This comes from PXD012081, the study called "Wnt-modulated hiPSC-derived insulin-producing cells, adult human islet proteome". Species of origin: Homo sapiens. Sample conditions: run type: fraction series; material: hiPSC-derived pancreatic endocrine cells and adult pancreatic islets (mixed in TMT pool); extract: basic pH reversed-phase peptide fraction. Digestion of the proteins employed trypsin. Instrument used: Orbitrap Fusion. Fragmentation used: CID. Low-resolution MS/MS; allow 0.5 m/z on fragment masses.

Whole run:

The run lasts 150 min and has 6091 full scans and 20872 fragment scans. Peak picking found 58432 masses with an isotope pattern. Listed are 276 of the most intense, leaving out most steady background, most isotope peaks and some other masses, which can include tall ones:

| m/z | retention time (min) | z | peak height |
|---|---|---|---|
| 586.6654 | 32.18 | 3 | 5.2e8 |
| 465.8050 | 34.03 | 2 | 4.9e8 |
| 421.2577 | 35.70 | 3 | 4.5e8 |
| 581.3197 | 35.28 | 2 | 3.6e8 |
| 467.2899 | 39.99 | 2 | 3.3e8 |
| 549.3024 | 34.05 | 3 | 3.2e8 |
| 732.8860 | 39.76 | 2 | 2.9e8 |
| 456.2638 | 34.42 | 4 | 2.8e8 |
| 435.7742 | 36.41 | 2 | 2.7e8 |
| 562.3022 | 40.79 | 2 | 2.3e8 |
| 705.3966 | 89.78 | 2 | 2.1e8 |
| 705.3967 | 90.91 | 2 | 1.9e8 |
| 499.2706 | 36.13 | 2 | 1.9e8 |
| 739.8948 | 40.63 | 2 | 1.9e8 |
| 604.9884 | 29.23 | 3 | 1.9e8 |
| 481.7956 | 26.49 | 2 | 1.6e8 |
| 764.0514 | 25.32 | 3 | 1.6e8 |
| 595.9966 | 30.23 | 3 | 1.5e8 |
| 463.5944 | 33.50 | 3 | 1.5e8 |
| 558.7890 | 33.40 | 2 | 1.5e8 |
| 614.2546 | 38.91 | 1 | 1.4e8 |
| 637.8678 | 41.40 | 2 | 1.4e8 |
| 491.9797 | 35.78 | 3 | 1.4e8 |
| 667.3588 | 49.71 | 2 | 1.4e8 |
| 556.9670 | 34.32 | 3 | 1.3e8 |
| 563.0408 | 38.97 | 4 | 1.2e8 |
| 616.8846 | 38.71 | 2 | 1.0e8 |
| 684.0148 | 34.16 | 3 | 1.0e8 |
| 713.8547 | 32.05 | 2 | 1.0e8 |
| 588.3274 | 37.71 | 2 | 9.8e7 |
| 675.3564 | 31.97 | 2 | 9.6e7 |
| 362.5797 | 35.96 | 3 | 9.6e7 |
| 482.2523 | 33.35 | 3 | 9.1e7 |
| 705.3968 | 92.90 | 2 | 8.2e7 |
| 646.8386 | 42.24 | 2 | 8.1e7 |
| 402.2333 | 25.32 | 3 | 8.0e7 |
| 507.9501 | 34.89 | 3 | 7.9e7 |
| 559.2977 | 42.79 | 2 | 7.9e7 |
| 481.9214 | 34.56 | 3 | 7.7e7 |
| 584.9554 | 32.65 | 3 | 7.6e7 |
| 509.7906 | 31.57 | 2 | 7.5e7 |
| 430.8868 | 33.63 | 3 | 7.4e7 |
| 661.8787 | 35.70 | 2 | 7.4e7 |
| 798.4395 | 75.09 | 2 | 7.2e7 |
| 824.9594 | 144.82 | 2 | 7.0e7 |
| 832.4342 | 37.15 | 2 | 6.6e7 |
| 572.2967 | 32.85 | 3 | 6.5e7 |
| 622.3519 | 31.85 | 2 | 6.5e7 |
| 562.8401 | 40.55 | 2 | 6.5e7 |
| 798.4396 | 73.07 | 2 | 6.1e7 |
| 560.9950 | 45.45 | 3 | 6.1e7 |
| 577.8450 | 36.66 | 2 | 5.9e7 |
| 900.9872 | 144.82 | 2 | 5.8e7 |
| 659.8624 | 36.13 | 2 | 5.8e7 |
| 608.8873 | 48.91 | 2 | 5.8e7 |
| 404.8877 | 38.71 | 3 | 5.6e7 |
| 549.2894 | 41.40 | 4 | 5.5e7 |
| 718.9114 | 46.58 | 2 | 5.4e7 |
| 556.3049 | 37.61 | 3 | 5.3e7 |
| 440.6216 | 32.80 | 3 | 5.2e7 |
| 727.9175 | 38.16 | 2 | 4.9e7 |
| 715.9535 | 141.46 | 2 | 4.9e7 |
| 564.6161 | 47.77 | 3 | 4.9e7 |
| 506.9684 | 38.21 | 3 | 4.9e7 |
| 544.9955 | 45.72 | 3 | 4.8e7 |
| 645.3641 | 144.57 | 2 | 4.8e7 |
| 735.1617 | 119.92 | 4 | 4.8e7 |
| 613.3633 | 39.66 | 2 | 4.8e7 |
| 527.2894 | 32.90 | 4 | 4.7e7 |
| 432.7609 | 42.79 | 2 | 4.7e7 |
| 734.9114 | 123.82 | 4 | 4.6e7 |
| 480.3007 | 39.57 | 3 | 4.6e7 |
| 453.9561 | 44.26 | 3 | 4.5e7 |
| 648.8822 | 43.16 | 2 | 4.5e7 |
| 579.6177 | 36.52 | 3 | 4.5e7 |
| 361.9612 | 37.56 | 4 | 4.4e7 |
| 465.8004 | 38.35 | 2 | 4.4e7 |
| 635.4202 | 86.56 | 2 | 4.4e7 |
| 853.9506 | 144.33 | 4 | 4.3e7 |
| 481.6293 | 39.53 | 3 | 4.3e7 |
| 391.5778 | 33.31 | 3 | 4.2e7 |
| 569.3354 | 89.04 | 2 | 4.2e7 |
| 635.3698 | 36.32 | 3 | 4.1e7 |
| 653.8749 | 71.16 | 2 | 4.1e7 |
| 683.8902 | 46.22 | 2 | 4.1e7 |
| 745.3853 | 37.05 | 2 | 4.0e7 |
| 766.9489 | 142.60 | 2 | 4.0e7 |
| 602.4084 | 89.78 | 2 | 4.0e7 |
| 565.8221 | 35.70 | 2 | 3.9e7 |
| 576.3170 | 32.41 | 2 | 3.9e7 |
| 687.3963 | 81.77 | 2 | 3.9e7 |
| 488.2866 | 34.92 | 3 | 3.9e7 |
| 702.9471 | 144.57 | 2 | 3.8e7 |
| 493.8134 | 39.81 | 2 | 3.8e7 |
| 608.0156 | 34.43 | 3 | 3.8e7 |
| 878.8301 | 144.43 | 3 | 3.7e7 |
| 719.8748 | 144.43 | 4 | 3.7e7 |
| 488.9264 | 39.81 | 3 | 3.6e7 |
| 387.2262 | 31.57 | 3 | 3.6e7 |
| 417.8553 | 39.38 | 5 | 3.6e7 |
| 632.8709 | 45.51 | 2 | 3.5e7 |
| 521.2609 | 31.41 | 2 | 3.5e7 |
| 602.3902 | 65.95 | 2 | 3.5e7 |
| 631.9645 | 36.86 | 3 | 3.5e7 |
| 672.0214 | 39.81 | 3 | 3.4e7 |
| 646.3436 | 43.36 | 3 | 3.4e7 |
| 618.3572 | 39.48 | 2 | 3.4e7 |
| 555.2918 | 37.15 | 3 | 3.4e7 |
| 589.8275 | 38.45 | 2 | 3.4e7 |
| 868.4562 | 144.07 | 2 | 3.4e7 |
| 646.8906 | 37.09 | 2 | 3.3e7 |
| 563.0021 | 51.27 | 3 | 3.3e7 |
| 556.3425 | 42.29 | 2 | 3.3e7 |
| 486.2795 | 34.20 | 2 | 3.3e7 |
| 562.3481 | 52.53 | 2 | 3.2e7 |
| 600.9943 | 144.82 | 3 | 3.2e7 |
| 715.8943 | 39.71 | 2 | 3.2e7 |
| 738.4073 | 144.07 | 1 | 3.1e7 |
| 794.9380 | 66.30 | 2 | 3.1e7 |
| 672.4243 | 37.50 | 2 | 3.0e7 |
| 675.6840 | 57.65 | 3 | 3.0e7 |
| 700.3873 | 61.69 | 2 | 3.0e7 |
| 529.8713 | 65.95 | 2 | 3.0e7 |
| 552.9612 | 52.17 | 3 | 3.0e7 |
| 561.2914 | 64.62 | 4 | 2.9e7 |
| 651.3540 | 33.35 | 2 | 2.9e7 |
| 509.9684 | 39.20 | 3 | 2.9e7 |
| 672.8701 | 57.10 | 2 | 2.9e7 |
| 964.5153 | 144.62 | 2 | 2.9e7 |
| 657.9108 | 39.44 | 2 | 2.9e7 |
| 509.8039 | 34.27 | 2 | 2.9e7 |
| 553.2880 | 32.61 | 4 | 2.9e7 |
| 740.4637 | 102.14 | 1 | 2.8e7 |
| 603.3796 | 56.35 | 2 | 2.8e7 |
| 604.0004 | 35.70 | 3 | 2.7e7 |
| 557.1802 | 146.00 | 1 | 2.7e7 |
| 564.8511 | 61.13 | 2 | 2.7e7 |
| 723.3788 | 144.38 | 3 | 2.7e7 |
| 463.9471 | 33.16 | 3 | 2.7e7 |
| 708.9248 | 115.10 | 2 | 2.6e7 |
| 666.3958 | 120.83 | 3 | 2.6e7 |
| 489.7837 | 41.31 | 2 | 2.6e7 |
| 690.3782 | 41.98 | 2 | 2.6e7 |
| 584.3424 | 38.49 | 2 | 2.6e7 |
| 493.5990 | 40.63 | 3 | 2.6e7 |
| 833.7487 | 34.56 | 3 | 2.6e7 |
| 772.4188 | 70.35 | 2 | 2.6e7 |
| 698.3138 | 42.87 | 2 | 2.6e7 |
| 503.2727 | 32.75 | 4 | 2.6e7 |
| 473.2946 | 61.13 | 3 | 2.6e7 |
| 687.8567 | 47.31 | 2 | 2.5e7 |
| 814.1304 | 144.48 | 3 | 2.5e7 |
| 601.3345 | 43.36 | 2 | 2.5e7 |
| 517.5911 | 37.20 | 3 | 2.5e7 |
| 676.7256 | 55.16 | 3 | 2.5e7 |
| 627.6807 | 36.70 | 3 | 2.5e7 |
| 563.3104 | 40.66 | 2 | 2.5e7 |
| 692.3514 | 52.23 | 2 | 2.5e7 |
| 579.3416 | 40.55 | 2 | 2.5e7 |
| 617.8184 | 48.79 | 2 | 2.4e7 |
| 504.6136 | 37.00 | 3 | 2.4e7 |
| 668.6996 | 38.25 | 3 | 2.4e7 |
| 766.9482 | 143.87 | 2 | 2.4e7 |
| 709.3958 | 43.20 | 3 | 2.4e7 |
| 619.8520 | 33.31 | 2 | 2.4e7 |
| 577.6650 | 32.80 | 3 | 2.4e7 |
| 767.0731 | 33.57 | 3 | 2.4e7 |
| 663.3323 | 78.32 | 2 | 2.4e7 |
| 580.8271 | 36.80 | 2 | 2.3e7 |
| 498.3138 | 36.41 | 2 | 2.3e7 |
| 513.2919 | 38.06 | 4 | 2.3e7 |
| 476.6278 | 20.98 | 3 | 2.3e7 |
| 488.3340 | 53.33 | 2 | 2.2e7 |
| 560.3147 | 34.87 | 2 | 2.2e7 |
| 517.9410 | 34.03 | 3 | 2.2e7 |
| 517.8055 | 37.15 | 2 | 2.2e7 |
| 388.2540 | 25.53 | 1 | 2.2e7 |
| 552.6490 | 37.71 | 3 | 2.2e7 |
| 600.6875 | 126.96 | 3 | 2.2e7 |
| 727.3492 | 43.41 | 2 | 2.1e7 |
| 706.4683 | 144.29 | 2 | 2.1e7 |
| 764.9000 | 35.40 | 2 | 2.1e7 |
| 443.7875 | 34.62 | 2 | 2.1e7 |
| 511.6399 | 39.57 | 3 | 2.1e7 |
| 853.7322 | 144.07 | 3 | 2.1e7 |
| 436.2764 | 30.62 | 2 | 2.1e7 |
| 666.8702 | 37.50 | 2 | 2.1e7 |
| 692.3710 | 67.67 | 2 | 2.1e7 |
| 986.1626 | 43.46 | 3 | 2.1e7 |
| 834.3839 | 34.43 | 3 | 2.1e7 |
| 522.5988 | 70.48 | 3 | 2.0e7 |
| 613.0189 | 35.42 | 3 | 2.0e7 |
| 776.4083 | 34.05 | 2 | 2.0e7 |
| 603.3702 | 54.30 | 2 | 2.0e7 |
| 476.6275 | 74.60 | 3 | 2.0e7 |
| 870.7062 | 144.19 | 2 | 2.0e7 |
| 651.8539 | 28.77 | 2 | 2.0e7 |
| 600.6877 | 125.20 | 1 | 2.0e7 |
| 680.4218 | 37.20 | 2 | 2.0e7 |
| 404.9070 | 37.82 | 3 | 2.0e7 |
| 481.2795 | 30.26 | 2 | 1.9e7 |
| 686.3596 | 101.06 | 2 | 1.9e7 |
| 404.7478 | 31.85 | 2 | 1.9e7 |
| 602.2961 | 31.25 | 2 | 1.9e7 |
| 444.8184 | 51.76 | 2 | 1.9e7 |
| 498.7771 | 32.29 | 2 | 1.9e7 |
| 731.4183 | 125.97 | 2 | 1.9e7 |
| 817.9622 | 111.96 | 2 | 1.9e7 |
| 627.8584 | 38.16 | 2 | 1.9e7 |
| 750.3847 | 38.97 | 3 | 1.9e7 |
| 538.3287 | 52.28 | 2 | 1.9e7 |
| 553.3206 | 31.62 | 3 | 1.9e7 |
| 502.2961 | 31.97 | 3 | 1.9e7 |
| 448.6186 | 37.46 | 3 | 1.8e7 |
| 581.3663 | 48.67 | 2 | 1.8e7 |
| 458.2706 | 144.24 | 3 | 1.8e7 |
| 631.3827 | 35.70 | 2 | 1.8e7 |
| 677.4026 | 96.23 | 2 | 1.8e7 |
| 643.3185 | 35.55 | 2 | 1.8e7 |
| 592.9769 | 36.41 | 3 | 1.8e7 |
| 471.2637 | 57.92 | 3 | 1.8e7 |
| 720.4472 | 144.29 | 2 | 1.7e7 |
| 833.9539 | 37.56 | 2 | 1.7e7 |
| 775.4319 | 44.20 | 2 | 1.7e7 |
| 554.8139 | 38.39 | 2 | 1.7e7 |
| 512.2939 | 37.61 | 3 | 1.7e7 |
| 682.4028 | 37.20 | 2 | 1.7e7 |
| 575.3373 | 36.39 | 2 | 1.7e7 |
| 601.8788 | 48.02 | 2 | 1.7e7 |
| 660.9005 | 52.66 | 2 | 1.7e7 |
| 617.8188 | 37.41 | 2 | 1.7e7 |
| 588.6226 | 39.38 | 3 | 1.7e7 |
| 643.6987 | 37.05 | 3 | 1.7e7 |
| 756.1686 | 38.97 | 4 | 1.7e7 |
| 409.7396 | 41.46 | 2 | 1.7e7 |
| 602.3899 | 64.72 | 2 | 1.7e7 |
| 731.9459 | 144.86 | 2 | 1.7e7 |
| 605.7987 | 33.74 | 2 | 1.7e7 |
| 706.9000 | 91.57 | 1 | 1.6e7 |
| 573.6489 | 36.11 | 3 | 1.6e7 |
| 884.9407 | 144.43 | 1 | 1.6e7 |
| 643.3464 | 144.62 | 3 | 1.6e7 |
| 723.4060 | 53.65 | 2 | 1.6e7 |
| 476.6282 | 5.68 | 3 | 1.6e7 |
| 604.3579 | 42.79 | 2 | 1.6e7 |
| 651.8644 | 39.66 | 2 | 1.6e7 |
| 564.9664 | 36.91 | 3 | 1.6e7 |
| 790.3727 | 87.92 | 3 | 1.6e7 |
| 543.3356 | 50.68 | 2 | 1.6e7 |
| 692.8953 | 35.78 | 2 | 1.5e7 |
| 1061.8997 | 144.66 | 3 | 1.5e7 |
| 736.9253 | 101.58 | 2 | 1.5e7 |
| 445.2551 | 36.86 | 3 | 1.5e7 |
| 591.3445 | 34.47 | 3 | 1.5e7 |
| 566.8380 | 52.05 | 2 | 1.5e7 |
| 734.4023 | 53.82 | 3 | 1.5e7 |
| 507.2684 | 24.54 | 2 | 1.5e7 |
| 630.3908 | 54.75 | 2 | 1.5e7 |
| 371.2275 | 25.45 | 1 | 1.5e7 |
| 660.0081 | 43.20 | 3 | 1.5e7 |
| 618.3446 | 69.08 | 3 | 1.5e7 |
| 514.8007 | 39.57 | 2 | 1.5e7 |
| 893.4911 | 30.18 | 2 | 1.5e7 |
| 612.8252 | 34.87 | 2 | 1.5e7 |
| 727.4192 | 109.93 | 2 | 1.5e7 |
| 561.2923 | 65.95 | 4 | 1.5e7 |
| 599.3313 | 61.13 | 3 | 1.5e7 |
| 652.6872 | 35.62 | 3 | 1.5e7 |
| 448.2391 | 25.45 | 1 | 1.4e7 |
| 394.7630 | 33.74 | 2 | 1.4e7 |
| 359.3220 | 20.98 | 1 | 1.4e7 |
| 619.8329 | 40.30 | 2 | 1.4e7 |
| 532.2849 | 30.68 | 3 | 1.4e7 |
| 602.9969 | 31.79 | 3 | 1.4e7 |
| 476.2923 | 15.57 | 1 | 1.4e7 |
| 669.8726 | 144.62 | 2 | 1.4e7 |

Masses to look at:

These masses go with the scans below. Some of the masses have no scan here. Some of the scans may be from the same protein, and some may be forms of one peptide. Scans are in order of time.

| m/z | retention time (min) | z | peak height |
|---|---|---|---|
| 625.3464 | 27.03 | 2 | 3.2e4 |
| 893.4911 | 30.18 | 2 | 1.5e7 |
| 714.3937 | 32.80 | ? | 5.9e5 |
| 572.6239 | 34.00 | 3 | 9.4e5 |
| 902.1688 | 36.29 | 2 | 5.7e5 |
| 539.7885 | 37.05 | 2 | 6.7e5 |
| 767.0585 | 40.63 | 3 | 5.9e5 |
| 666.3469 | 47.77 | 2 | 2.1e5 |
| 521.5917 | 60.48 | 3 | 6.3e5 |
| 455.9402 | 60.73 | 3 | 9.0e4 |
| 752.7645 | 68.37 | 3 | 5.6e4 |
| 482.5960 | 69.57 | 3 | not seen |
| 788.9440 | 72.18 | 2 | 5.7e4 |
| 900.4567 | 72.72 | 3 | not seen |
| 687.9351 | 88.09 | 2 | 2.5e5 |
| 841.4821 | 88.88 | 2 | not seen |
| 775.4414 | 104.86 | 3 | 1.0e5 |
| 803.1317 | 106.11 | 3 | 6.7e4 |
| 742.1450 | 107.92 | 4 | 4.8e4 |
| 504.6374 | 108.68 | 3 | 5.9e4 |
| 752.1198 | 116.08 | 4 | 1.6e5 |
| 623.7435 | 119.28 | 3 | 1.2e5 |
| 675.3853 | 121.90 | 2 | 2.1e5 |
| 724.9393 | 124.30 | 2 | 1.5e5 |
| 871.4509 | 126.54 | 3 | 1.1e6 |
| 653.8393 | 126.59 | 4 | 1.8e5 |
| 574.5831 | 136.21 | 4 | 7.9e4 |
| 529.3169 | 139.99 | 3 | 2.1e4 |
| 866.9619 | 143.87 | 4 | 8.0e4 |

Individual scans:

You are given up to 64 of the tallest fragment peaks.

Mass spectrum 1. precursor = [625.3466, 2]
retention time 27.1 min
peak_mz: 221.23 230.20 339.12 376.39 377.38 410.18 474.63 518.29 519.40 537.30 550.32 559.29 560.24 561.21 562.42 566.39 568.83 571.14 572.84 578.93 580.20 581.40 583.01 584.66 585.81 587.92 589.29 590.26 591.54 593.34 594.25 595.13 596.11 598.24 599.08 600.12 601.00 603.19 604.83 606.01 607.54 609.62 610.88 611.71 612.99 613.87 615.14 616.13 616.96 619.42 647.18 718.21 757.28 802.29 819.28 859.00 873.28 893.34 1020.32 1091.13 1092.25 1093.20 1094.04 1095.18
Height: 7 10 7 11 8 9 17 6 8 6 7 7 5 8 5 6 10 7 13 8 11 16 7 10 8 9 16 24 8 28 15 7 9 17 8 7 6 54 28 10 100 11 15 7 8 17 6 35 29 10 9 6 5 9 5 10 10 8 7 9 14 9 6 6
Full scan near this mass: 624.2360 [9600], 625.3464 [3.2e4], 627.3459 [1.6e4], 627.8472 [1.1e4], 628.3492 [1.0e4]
Top hit: [TMT6plex]-FAAQATQQR
Probability correct: 65%
Alternatives: something else - 35%
Assigned peaks:
603.19,y5+
802.29,y7+
873.28,y8+
519.40,b3+
647.18,b4+
718.21,b5+
819.28,b6+
616.13,p-H2O++

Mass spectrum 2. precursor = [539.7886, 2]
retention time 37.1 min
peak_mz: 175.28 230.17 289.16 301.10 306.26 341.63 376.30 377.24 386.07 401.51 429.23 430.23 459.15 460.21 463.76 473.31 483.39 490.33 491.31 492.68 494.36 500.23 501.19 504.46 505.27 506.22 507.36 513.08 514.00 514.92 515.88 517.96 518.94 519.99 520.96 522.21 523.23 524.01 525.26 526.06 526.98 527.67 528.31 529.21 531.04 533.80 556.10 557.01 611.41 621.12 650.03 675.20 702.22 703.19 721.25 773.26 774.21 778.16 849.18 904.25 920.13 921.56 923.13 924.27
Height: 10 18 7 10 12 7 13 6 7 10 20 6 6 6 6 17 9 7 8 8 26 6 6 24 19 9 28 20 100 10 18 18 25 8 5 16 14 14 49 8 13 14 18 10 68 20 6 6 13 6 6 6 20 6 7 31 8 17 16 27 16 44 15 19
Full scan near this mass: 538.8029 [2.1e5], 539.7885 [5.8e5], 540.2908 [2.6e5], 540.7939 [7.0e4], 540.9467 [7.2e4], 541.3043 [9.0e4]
Top hit: [TMT6plex]-AGALC[Carbamidomethyl]AMR
Probability correct: 99%
Assigned peaks:
306.26,y2+
650.03,y5+
721.25,y6+
778.16,y7+
301.10,b1+
429.23,b3+
702.22,b5+
773.26,b6+
904.25,b7+
531.04,p-H2O++
430.23,b3+ iso1
774.21,b6+ iso1

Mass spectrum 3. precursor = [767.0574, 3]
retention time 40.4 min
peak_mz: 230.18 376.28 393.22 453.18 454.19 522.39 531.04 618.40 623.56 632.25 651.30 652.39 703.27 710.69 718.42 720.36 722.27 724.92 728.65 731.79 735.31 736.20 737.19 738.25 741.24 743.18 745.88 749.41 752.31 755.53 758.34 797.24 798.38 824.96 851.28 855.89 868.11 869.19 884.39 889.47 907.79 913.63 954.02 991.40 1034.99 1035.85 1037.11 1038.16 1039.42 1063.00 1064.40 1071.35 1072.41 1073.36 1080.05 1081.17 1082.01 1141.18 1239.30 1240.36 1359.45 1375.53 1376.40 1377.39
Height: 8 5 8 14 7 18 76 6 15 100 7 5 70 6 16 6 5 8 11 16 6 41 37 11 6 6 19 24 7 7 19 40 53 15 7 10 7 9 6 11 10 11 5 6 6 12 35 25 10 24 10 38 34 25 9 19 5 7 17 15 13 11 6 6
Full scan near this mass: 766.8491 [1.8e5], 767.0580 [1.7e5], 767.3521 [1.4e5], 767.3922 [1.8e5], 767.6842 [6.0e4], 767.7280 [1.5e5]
Top hit: [TMT6plex]-YEESLADSDNK[TMT6plex]GVNSGR
Probability correct: 99%
Assigned peaks:
531.04,y8++
632.25,y10++
724.92,y12++
824.96,y14++
889.47,y15++
954.02,y16++
393.22,b1+
651.30,b3+
851.28,b5+
1037.11,b7+
1239.30,b9+
855.89,b11++
884.39,b12++
1063.00,b16++
1359.45,y11-H2O+
1038.16,b7+ iso1
1240.36,b9+ iso1

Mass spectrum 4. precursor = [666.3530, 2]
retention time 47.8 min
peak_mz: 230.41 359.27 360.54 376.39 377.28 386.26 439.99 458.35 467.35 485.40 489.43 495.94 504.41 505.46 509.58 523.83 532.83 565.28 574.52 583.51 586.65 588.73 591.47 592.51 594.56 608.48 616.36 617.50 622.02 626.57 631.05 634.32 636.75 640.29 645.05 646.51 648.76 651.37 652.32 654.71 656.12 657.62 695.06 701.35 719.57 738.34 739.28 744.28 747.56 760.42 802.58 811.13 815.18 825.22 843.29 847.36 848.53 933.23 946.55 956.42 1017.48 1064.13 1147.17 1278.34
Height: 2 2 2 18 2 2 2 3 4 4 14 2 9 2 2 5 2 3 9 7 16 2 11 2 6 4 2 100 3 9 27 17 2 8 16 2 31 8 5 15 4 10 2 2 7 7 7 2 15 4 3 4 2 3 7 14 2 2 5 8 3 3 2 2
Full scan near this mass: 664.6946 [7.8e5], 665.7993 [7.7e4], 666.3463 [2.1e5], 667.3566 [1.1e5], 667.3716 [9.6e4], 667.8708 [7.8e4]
Top hit: [TMT6plex]-GVFM[Oxidation]YISNR
Probability correct: 60%
Alternatives: something else - 40%
Assigned peaks:
376.39,y3+
489.43,y4+
946.55,y7+
386.26,b2+
843.29,b5+
956.42,b6+
634.32,y5-H2O+
657.62,p-H2O++
377.28,y3+ iso1

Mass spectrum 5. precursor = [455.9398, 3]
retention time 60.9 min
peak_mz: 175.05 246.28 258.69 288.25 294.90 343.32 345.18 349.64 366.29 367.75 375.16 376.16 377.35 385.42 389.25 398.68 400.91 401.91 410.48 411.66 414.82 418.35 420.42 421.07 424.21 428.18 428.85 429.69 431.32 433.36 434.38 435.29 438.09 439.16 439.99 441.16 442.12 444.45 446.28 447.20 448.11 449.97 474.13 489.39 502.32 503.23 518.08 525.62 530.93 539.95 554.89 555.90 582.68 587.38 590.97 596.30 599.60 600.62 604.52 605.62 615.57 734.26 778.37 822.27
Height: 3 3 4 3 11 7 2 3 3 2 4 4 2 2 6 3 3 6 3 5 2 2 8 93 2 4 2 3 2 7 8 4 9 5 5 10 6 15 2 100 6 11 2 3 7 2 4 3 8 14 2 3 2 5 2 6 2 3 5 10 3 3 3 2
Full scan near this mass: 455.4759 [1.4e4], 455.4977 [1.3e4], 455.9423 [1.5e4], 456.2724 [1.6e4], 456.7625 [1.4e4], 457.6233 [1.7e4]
Top hit: [TMT6plex]-SRDYLLTLR
Probability correct: 99%
Assigned peaks:
175.05,y1+
288.25,y2+
389.25,y3+
502.32,y4+
615.57,y5+
778.37,y6+
447.20,y7++
294.90,b3++
489.39,b6++
539.95,b7++
530.93,b7-H2O++
449.97,p-H2O+++
503.23,y4+ iso1

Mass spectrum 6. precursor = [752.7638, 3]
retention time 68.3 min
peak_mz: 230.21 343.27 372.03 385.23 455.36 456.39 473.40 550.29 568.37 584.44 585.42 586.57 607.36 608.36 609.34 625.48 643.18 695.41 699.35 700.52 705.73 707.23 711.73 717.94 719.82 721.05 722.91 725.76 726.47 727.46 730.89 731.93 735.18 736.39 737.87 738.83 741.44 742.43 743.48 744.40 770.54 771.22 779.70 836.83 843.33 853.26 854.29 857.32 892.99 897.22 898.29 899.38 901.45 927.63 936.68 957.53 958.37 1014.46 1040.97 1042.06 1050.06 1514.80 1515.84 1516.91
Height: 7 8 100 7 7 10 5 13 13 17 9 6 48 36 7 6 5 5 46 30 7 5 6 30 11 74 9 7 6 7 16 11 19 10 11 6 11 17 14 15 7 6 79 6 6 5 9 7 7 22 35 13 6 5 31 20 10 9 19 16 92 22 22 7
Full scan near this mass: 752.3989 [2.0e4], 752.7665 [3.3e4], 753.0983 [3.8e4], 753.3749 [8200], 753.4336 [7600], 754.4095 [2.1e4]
Top hit: [TMT6plex]-LIQDGSQNTNVDK[TMT6plex]PLR
Probability correct: 99%
Assigned peaks:
385.23,y3+
742.43,y4+
372.03,y4++
779.70,y12++
836.83,y13++
901.45,y14++
957.53,y15++
343.27,b1+
456.39,b2+
584.44,b3+
699.35,b4+
843.33,b6+
1514.80,b12+
936.68,b13++
770.54,y12-H2O++
927.63,b13-H2O++
585.42,b3+ iso1
1515.84,b12+ iso1

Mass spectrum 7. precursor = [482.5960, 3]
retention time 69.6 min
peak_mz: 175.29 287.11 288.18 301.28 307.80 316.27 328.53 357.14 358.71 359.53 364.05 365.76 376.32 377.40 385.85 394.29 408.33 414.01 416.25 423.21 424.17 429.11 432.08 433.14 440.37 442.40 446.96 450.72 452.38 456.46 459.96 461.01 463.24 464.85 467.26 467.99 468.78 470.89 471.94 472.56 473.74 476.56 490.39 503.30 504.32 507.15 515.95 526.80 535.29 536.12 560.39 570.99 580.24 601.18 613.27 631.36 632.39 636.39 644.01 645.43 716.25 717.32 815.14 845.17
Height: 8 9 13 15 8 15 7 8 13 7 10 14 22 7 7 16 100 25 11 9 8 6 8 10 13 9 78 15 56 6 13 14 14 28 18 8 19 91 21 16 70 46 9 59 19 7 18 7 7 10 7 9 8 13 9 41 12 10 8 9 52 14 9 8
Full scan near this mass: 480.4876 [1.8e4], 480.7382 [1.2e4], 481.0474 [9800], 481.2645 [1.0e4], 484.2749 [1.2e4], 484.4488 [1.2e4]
Top hit: [TMT6plex]-NWADVQSQLR
Probability correct: 99%
Assigned peaks:
175.29,y1+
288.18,y2+
416.25,y3+
503.30,y4+
631.36,y5+
365.76,y6++
423.21,y7++
601.18,b3+
716.25,b4+
408.33,b5++
472.56,b6++
515.95,b7++
636.39,b9++
570.99,b8-H2O++
316.27,y5++ or a1+
476.56,p-H2O+++
504.32,y4+ iso1
632.39,y5+ iso1
717.32,b4+ iso1

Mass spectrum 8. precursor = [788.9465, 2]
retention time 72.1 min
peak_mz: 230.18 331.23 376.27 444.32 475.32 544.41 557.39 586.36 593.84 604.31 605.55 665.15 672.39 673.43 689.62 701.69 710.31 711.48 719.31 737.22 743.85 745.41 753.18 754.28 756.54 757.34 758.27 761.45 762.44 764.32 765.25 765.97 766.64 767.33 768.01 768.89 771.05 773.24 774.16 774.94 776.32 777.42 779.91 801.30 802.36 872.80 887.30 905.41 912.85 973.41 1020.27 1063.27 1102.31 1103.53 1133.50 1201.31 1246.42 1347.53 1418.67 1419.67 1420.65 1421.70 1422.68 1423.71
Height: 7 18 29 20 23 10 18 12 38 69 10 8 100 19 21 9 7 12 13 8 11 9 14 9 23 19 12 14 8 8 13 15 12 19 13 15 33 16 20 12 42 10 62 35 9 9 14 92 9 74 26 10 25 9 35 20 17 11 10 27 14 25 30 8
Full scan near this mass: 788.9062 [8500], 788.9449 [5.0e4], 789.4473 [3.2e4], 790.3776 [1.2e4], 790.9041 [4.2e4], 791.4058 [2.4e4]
Top hit: [TMT6plex]-TILDEGDEVK[TMT6plex]
Probability correct: 99%
Assigned peaks:
376.27,y1+
475.32,y2+
604.31,y3+
719.31,y4+
776.32,y5+
905.41,y6+
1020.27,y7+
1133.50,y8+
1246.42,y9+
331.23,b1+
444.32,b2+
557.39,b3+
672.39,b4+
801.30,b5+
973.41,b7+
1102.31,b8+
586.36,y3-H2O+
887.30,y6-H2O+
779.91,p-H2O++
673.43,b4+ iso1
777.42,y5+ iso1
802.36,b5+ iso1

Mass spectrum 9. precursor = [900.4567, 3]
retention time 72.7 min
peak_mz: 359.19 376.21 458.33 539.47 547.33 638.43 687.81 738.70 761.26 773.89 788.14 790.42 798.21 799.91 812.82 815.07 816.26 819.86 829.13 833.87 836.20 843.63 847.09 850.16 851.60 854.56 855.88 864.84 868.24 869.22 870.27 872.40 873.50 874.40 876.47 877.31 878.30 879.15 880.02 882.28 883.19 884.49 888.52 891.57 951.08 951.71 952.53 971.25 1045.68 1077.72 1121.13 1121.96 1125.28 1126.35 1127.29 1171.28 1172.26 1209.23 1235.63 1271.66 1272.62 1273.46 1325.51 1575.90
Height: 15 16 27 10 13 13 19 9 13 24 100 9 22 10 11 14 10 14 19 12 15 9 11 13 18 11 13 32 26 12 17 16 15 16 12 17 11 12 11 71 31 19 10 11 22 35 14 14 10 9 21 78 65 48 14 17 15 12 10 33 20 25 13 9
Top hit: [TMT6plex]-EVPGADRYQEAEPGPLGSAVGSQR
Probability correct: 99%
Assigned peaks:
761.26,y8+
874.40,y9+
971.25,y10+
1125.28,y12+
1325.51,y14+
951.71,y18++
1121.96,y22++
1171.28,y23++
359.19,b1+
458.33,b2+
798.21,b6+
687.81,b10++
788.14,b12++
836.20,b13++
864.84,b14++
1077.72,b19++
855.88,b14-H2O++
1126.35,y12+ iso1

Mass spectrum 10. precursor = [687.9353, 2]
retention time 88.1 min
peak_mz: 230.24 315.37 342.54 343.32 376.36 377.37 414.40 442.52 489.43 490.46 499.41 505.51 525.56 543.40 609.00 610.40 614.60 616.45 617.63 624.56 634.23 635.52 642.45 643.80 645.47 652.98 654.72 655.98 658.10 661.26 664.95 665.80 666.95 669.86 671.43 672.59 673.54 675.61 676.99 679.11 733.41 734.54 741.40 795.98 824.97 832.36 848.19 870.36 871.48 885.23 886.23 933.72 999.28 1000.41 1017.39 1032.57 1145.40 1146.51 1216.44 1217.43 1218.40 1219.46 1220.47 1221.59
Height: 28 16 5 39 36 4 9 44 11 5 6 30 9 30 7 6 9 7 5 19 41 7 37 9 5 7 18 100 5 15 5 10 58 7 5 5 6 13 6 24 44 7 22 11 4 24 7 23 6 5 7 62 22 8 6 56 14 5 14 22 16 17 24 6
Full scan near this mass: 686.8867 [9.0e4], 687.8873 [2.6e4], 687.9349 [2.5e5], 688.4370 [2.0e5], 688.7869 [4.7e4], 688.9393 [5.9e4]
Top hit: [TMT6plex]-LVTVVEEK[TMT6plex]
Probability correct: 99%
Assigned peaks:
376.36,y1+
505.51,y2+
634.23,y3+
733.41,y4+
832.36,y5+
933.72,y6+
1032.57,y7+
343.32,b1+
442.52,b2+
543.40,b3+
642.45,b4+
741.40,b5+
870.36,b6+
616.45,y3-H2O+
624.56,b4-H2O+
315.37,a1+
414.40,a2+
679.11,p-H2O++
377.37,y1+ iso1
734.54,y4+ iso1
871.48,b6+ iso1

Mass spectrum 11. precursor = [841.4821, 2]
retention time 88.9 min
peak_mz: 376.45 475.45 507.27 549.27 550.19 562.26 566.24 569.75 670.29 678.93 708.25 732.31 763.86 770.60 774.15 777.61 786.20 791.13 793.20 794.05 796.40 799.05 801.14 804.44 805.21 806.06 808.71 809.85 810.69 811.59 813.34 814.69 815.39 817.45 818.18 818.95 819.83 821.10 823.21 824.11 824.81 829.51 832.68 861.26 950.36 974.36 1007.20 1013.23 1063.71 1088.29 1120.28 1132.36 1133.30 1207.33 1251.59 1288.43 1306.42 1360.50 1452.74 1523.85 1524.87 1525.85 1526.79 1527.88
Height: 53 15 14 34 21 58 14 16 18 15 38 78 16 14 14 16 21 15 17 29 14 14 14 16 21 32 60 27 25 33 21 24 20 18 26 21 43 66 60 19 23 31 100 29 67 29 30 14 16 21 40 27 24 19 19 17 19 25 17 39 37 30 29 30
Top hit: [TMT6plex]-SNYNLEGISVK[TMT6plex]
Probability correct: 99%
Assigned peaks:
562.26,y3+
732.31,y5+
861.26,y6+
974.36,y7+
1088.29,y8+
1251.59,y9+
708.25,b4+
821.10,b5+
950.36,b6+
1007.20,b7+
1120.28,b8+
1207.33,b9+
1306.42,b10+
1288.43,b10-H2O+
566.24,a3+
832.68,p-H2O++

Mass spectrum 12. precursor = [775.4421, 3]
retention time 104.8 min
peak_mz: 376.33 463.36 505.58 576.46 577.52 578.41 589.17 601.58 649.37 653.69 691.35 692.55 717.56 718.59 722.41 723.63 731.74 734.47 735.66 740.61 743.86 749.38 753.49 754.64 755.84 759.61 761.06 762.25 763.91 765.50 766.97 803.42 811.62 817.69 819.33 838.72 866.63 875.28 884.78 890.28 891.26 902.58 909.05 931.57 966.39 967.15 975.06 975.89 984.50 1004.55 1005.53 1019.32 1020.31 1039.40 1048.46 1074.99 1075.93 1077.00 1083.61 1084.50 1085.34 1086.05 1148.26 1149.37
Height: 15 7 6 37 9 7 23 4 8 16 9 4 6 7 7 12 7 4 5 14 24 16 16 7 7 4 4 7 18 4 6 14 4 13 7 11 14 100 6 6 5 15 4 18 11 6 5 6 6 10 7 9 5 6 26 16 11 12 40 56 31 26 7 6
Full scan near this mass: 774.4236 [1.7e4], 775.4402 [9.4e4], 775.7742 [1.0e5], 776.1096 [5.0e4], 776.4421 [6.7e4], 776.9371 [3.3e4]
Top hit: [TMT6plex]-SFNALQEEK[TMT6plex]QDLSK[TMT6plex]
Probability correct: 99%
Assigned peaks:
376.33,y1+
463.36,y2+
576.46,y3+
691.35,y4+
819.33,y5+
589.17,y6++
653.69,y7++
838.72,y10++
1004.55,y13++
649.37,b4+
753.49,b9++
817.69,b10++
875.28,b11++
975.06,b13++
577.52,y3+ iso1

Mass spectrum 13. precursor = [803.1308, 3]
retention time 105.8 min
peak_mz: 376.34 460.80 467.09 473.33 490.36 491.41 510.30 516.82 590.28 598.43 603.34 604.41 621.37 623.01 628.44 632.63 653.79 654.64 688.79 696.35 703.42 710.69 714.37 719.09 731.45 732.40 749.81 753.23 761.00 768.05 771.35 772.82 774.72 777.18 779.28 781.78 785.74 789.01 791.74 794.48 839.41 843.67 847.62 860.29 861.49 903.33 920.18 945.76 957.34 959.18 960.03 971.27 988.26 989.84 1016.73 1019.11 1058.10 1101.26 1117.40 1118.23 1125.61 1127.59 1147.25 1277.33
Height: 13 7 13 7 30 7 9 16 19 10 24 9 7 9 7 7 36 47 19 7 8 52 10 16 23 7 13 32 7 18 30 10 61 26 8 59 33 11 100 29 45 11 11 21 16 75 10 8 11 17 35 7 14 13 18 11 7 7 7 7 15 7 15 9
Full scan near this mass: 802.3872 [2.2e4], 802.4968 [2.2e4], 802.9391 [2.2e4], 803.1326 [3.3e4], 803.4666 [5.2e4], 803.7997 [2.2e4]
Top hit: [TMT6plex]-K[TMT6plex]SEEVFQLQEQINK[TMT6plex]
Probability correct: 99%
Assigned peaks:
376.34,y1+
490.36,y2+
603.34,y3+
731.45,y4+
860.29,y5+
688.79,y9++
467.09,b4++
653.79,b7++
710.69,b8++
774.72,b9++
839.41,b10++
903.33,b11++
960.03,b12++
1016.73,b13++
473.33,y2-NH3+
714.37,y4-NH3+
491.41,y2+ iso1
604.41,y3+ iso1
732.40,y4+ iso1

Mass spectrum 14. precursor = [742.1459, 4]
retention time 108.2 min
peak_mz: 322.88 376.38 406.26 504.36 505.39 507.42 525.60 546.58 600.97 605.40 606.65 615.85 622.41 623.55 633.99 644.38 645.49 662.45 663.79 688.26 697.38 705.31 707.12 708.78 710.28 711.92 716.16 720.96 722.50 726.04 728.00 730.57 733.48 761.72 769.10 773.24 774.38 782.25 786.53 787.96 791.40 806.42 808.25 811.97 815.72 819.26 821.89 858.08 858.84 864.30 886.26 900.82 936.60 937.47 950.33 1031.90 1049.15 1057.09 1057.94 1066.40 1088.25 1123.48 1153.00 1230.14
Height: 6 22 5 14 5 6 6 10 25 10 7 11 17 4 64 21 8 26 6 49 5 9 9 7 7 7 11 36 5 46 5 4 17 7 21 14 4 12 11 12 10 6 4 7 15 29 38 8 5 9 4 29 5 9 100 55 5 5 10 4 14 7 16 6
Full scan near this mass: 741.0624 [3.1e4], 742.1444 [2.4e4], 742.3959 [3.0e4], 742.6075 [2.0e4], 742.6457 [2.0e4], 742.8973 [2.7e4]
Top hit: [TMT6plex]-K[TMT6plex]MQASPEYQDYVYLEGTQK[TMT6plex]
Probability correct: 99%
Assigned peaks:
376.38,y1+
504.36,y2+
605.40,y3+
662.45,y4+
791.40,y5+
615.85,b7++
697.38,b8++
761.72,b9++
819.26,b10++
900.82,b11++
950.33,b12++
1031.90,b13++
1088.25,b14++
1153.00,b15++
644.38,y4-H2O+
505.39,y2+ iso1
645.49,y4-H2O+ iso1

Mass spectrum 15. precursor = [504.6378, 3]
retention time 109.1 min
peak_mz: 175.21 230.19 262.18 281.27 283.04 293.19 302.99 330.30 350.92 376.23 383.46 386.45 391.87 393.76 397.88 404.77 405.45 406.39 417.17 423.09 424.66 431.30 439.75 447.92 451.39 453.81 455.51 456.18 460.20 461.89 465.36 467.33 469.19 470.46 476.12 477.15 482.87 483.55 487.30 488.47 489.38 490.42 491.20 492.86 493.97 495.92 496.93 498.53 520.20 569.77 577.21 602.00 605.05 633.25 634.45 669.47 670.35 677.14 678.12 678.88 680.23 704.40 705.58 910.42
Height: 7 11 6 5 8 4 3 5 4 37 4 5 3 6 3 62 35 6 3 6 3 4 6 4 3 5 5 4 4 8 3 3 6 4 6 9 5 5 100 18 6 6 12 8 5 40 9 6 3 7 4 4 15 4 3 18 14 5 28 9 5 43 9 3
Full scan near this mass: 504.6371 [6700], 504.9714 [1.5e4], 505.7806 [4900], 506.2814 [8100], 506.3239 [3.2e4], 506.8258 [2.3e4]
Top hit: none found

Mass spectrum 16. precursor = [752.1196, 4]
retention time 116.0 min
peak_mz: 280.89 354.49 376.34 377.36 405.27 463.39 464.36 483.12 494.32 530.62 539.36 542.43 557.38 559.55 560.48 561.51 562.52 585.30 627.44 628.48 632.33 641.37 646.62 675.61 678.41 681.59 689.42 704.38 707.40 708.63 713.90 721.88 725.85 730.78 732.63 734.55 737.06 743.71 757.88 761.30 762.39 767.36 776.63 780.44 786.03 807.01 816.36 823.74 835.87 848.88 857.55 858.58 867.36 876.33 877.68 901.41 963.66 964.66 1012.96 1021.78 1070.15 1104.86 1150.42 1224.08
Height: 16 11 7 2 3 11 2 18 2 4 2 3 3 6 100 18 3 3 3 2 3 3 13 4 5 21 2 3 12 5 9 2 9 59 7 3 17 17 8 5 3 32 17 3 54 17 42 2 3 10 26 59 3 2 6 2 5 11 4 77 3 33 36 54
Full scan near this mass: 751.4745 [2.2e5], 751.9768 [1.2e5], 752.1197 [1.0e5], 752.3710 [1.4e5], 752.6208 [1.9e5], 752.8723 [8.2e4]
Top hit: [TMT6plex]-YHPFLYDRETYPDDPC[Carbamidomethyl]FPSK[TMT6plex]
Probability correct: 99%
Assigned peaks:
376.34,y1+
463.39,y2+
560.48,y3+
280.89,y3++
354.49,y4++
964.66,y6+
483.12,y6++
646.62,y9++
627.44,b3+
725.85,b9++
776.63,b10++
1021.78,b14++
681.59,b14+++
1070.15,b15++
713.90,b15+++
1150.42,b16++
767.36,b16+++
816.36,b17+++
542.43,y3-H2O+
689.42,y4-H2O+
707.40,y4+ or y15+++
848.88,b18+++ or b11-H2O++
377.36,y1+ iso1
464.36,y2+ iso1
561.51,y3+ iso1

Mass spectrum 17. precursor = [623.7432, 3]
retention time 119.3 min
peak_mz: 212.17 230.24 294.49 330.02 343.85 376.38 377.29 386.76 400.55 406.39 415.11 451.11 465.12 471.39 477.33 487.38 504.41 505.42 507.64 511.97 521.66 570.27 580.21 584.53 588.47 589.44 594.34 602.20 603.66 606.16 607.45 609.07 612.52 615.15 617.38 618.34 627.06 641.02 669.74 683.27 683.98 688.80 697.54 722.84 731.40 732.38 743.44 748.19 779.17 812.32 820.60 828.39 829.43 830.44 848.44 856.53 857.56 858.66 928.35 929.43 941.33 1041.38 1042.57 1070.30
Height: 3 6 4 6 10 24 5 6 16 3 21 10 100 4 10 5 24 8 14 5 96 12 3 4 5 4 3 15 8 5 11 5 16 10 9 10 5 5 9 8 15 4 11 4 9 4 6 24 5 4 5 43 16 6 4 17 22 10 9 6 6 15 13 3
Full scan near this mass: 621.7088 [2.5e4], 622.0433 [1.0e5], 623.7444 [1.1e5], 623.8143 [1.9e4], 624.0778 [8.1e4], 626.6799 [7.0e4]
Top hit: [TMT6plex]-K[TMT6plex]VIELPNIQK[TMT6plex]
Probability correct: 99%
Assigned peaks:
376.38,y1+
504.41,y2+
617.38,y3+
731.40,y4+
828.39,y5+
415.11,y5++
471.39,y6++
343.85,b2++
400.55,b3++
465.12,b4++
521.66,b5++
570.27,b6++
627.06,b7++
487.38,y2-NH3+
377.29,y1+ iso1
505.42,y2+ iso1
732.38,y4+ iso1
829.43,y5+ iso1

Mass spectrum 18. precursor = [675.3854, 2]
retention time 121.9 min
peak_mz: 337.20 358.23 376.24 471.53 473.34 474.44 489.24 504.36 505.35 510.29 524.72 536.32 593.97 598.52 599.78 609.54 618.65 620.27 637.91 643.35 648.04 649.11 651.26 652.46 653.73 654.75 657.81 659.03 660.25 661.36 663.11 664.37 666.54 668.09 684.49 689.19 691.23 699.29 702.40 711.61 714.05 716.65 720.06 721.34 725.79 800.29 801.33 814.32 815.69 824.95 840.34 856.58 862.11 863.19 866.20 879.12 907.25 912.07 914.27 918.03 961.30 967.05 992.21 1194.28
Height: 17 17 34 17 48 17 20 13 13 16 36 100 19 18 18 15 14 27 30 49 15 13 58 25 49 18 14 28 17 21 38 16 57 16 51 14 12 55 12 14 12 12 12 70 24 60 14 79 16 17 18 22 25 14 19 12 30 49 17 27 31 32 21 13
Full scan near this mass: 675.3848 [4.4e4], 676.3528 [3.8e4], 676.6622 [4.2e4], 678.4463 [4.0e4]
Top hit: [TMT6plex]-QIIDDFITR
Probability correct: 95%
Assigned peaks:
536.32,y4+
651.26,y5+
358.23,b1+
699.29,b4+
814.32,b5+
961.30,b6+
666.54,p-H2O++
652.46,y5+ iso1

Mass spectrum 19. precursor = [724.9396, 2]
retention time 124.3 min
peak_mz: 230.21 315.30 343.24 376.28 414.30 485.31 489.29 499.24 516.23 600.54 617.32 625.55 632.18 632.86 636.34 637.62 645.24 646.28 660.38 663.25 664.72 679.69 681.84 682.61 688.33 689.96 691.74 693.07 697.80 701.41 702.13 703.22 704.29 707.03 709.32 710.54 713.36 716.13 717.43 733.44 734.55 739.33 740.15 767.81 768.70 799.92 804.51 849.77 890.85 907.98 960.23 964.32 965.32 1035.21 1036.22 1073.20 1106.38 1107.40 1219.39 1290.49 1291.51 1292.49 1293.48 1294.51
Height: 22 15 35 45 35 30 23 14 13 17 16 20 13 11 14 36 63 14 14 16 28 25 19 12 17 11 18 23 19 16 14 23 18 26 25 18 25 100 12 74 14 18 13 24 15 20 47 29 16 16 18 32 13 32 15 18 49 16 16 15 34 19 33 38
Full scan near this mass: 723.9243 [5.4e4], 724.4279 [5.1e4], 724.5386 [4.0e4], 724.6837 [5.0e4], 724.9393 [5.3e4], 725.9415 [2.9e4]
Top hit: [TMT6plex]-LAAC[Carbamidomethyl]APFLK[TMT6plex]
Probability correct: 99%
Assigned peaks:
376.28,y1+
489.29,y2+
636.34,y3+
733.44,y4+
804.51,y5+
964.32,y6+
1035.21,y7+
1106.38,y8+
343.24,b1+
414.30,b2+
485.31,b3+
645.24,b4+
315.30,a1+
716.13,p-H2O++
646.28,b4+ iso1
734.55,y4+ iso1
965.32,y6+ iso1
1036.22,y7+ iso1
1107.40,y8+ iso1

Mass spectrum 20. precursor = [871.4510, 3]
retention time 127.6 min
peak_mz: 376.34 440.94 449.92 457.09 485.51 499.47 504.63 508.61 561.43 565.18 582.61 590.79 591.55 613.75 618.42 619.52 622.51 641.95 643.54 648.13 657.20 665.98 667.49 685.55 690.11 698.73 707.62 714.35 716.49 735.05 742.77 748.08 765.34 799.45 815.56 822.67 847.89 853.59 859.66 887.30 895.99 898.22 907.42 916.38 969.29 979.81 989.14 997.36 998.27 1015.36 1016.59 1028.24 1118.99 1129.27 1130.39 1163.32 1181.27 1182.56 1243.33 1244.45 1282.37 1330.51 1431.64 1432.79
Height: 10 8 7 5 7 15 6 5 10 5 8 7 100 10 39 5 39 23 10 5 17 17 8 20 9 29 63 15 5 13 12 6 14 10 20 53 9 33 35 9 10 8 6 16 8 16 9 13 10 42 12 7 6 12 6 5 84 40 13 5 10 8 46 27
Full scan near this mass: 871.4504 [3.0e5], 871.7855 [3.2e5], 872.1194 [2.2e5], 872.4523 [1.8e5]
Top hit: [TMT6plex]-IGGDAATTVNNSTPDFGFGGQK[TMT6plex]
Probability correct: 99%
Assigned peaks:
376.34,y1+
561.43,y3+
618.42,y4+
765.34,y5+
969.29,y7+
485.51,y7++
1181.27,y9+
591.55,y9++
1282.37,y10+
641.95,y10++
685.55,y11++
742.77,y12++
799.45,y13++
457.09,b3+
714.35,b6+
815.56,b7+
916.38,b8+
1015.36,b9+
622.51,b11++
1330.51,b12+
665.98,b12++
1431.64,b13+
716.49,b13++
895.99,b16++
1118.99,b21++
707.62,b13-H2O++
989.14,b18-H2O++
822.67,b15++ or y6+
619.52,y4+ iso1
1432.79,b13+ iso1

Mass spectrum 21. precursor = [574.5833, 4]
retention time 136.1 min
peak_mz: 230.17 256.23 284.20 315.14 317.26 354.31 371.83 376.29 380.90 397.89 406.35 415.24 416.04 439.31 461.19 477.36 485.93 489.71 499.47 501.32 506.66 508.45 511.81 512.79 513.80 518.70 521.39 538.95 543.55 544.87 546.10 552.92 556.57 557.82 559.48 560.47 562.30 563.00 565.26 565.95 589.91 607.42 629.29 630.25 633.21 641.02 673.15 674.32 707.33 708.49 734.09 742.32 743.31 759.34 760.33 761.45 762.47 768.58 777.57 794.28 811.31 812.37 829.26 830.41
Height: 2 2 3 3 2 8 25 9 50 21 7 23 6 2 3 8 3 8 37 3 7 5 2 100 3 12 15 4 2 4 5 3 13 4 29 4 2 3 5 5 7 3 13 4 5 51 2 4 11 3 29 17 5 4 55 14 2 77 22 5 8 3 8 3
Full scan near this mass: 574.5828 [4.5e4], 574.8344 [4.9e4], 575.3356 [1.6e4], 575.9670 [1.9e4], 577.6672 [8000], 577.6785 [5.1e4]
Top hit: [TMT6plex]-AAEQISWYK[TMT6plex]PWTK[TMT6plex]
Probability correct: 99%
Assigned peaks:
376.29,y1+
477.36,y2+
760.33,y4+
380.90,y4++
559.48,y5++
641.02,y6++
734.09,y7++
777.57,y8++
518.70,y8+++
556.57,y9+++
501.32,b3+
629.29,b4+
742.32,b5+
829.26,b6+
415.24,b6++
768.58,b9++
811.31,b6-H2O+
499.47,b7-H2O++
630.25,b4+ iso1
761.45,y4+ iso1
812.37,b6-H2O+ iso1
830.41,b6+ iso1

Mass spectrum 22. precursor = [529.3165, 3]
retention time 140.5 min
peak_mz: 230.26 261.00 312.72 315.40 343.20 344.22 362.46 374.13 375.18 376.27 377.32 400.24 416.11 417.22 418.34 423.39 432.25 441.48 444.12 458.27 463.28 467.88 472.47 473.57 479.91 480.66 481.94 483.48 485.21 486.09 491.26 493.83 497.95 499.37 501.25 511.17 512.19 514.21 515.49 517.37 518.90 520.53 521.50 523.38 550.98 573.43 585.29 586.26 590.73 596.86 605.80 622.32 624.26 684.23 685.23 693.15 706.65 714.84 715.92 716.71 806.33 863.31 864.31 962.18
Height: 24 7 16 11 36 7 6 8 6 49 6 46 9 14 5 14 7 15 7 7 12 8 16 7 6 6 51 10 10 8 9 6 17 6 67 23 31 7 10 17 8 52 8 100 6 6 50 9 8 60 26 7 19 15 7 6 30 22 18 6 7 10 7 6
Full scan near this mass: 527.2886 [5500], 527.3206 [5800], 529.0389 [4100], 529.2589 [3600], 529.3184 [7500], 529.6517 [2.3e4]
Top hit: [TMT6plex]-QLSFTGVTFK[TMT6plex]
Probability correct: 95%
Assigned peaks:
376.27,y1+
523.38,y2+
624.26,y3+
312.72,y3++
441.48,y6++
806.33,b5+
863.31,b6+
481.94,b7++
423.39,b6-H2O++
596.86,b9-H2O++
605.80,b9++ or y9-H2O++
377.32,y1+ iso1

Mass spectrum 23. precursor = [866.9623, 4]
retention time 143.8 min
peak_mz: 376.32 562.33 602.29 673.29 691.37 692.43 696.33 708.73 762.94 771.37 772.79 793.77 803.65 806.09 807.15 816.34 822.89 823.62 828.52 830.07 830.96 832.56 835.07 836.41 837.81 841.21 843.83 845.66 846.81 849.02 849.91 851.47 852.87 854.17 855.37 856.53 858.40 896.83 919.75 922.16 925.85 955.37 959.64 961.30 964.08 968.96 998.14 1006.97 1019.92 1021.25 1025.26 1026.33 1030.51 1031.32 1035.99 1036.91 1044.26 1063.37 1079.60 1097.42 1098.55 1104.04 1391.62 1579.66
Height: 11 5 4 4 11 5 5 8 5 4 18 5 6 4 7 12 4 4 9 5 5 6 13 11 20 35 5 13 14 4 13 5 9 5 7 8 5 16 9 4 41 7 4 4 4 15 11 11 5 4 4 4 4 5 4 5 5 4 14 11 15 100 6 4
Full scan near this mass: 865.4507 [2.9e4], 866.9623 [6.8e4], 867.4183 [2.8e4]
Top hit: [TMT6plex]-ENEVEEVK[TMT6plex]EEGPK[TMT6plex]EMTLDEWK[TMT6plex]
Probability correct: 99%
Assigned peaks:
376.32,y1+
562.33,y2+
691.37,y3+
896.83,y11++
961.30,y12++
836.41,y15+++
602.29,b3+
959.64,b6+
837.81,b10++
849.91,b16+++
925.85,b18+++
968.96,b19+++
828.52,b10-H2O++
919.75,y5+ or b18-H2O+++
692.43,y3+ iso1

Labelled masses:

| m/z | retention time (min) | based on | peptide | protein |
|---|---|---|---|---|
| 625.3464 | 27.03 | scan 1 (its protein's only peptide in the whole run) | [TMT6plex]-FAAQATQQR (uncertain) | CPNE2, if the peptide is right (rests on one peptide) |
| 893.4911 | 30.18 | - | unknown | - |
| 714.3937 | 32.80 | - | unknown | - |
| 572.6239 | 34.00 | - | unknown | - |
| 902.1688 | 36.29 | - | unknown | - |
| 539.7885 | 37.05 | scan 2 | [TMT6plex]-AGALC[Carbamidomethyl]AMR | HEATR5B |
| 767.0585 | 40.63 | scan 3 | [TMT6plex]-YEESLADSDNK[TMT6plex]GVNSGR | NIPBL |
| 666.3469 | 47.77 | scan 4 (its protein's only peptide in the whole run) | [TMT6plex]-GVFM[Oxidation]YISNR (uncertain) | PLOD2, if the peptide is right (rests on one peptide) |
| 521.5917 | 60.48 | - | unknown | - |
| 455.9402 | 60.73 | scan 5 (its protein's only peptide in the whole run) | [TMT6plex]-SRDYLLTLR | TMEM39B (rests on one peptide) |
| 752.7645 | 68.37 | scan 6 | [TMT6plex]-LIQDGSQNTNVDK[TMT6plex]PLR | KHSRP |
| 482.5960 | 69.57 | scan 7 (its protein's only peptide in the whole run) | [TMT6plex]-NWADVQSQLR | SEC23B (rests on one peptide) |
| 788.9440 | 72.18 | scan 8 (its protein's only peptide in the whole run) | [TMT6plex]-TILDEGDEVK[TMT6plex] | JADE3 (rests on one peptide) |
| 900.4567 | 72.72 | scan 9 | [TMT6plex]-EVPGADRYQEAEPGPLGSAVGSQR | ARVCF |
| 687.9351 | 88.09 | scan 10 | [TMT6plex]-LVTVVEEK[TMT6plex] | SRCAP |
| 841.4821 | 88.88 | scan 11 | [TMT6plex]-SNYNLEGISVK[TMT6plex] | EML3 |
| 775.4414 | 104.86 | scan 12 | [TMT6plex]-SFNALQEEK[TMT6plex]QDLSK[TMT6plex] | GOLGB1 |
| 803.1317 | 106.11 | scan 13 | [TMT6plex]-K[TMT6plex]SEEVFQLQEQINK[TMT6plex] | GOLGB1 |
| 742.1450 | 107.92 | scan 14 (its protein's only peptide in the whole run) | [TMT6plex]-K[TMT6plex]MQASPEYQDYVYLEGTQK[TMT6plex] | ARHGAP35 (rests on one peptide) |
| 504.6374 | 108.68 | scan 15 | unknown | - |
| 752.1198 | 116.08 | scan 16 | [TMT6plex]-YHPFLYDRETYPDDPC[Carbamidomethyl]FPSK[TMT6plex] | SMCHD1 |
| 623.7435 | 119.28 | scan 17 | [TMT6plex]-K[TMT6plex]VIELPNIQK[TMT6plex] | USP11 |
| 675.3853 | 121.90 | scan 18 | [TMT6plex]-QIIDDFITR | DNAJC16 |
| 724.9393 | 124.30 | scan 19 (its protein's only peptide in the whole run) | [TMT6plex]-LAAC[Carbamidomethyl]APFLK[TMT6plex] | ADNP2 (rests on one peptide) |
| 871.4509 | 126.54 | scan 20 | [TMT6plex]-IGGDAATTVNNSTPDFGFGGQK[TMT6plex] | KHSRP |
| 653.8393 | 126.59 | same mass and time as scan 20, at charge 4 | [TMT6plex]-IGGDAATTVNNSTPDFGFGGQK[TMT6plex] | KHSRP |
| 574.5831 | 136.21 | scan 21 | [TMT6plex]-AAEQISWYK[TMT6plex]PWTK[TMT6plex] | ACSS3 |
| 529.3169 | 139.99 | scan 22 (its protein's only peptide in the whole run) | [TMT6plex]-QLSFTGVTFK[TMT6plex] | SBNO1 (rests on one peptide) |
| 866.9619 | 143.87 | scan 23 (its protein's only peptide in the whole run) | [TMT6plex]-ENEVEEVK[TMT6plex]EEGPK[TMT6plex]EMTLDEWK[TMT6plex] | SERBP1 (rests on one peptide) |

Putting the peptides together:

- Scans 6 and 20: 2 peptides of Far upstream element-binding protein 2 (KHSRP, Q92945). These scans cover residues 88-109 and 269-284 of its 711 residues.
- Scans 12 and 13: 2 peptides of Golgin subfamily B member 1 (GOLGB1, Q14789). These scans cover residues 1335-1348 and 2589-2602 of its 3259 residues.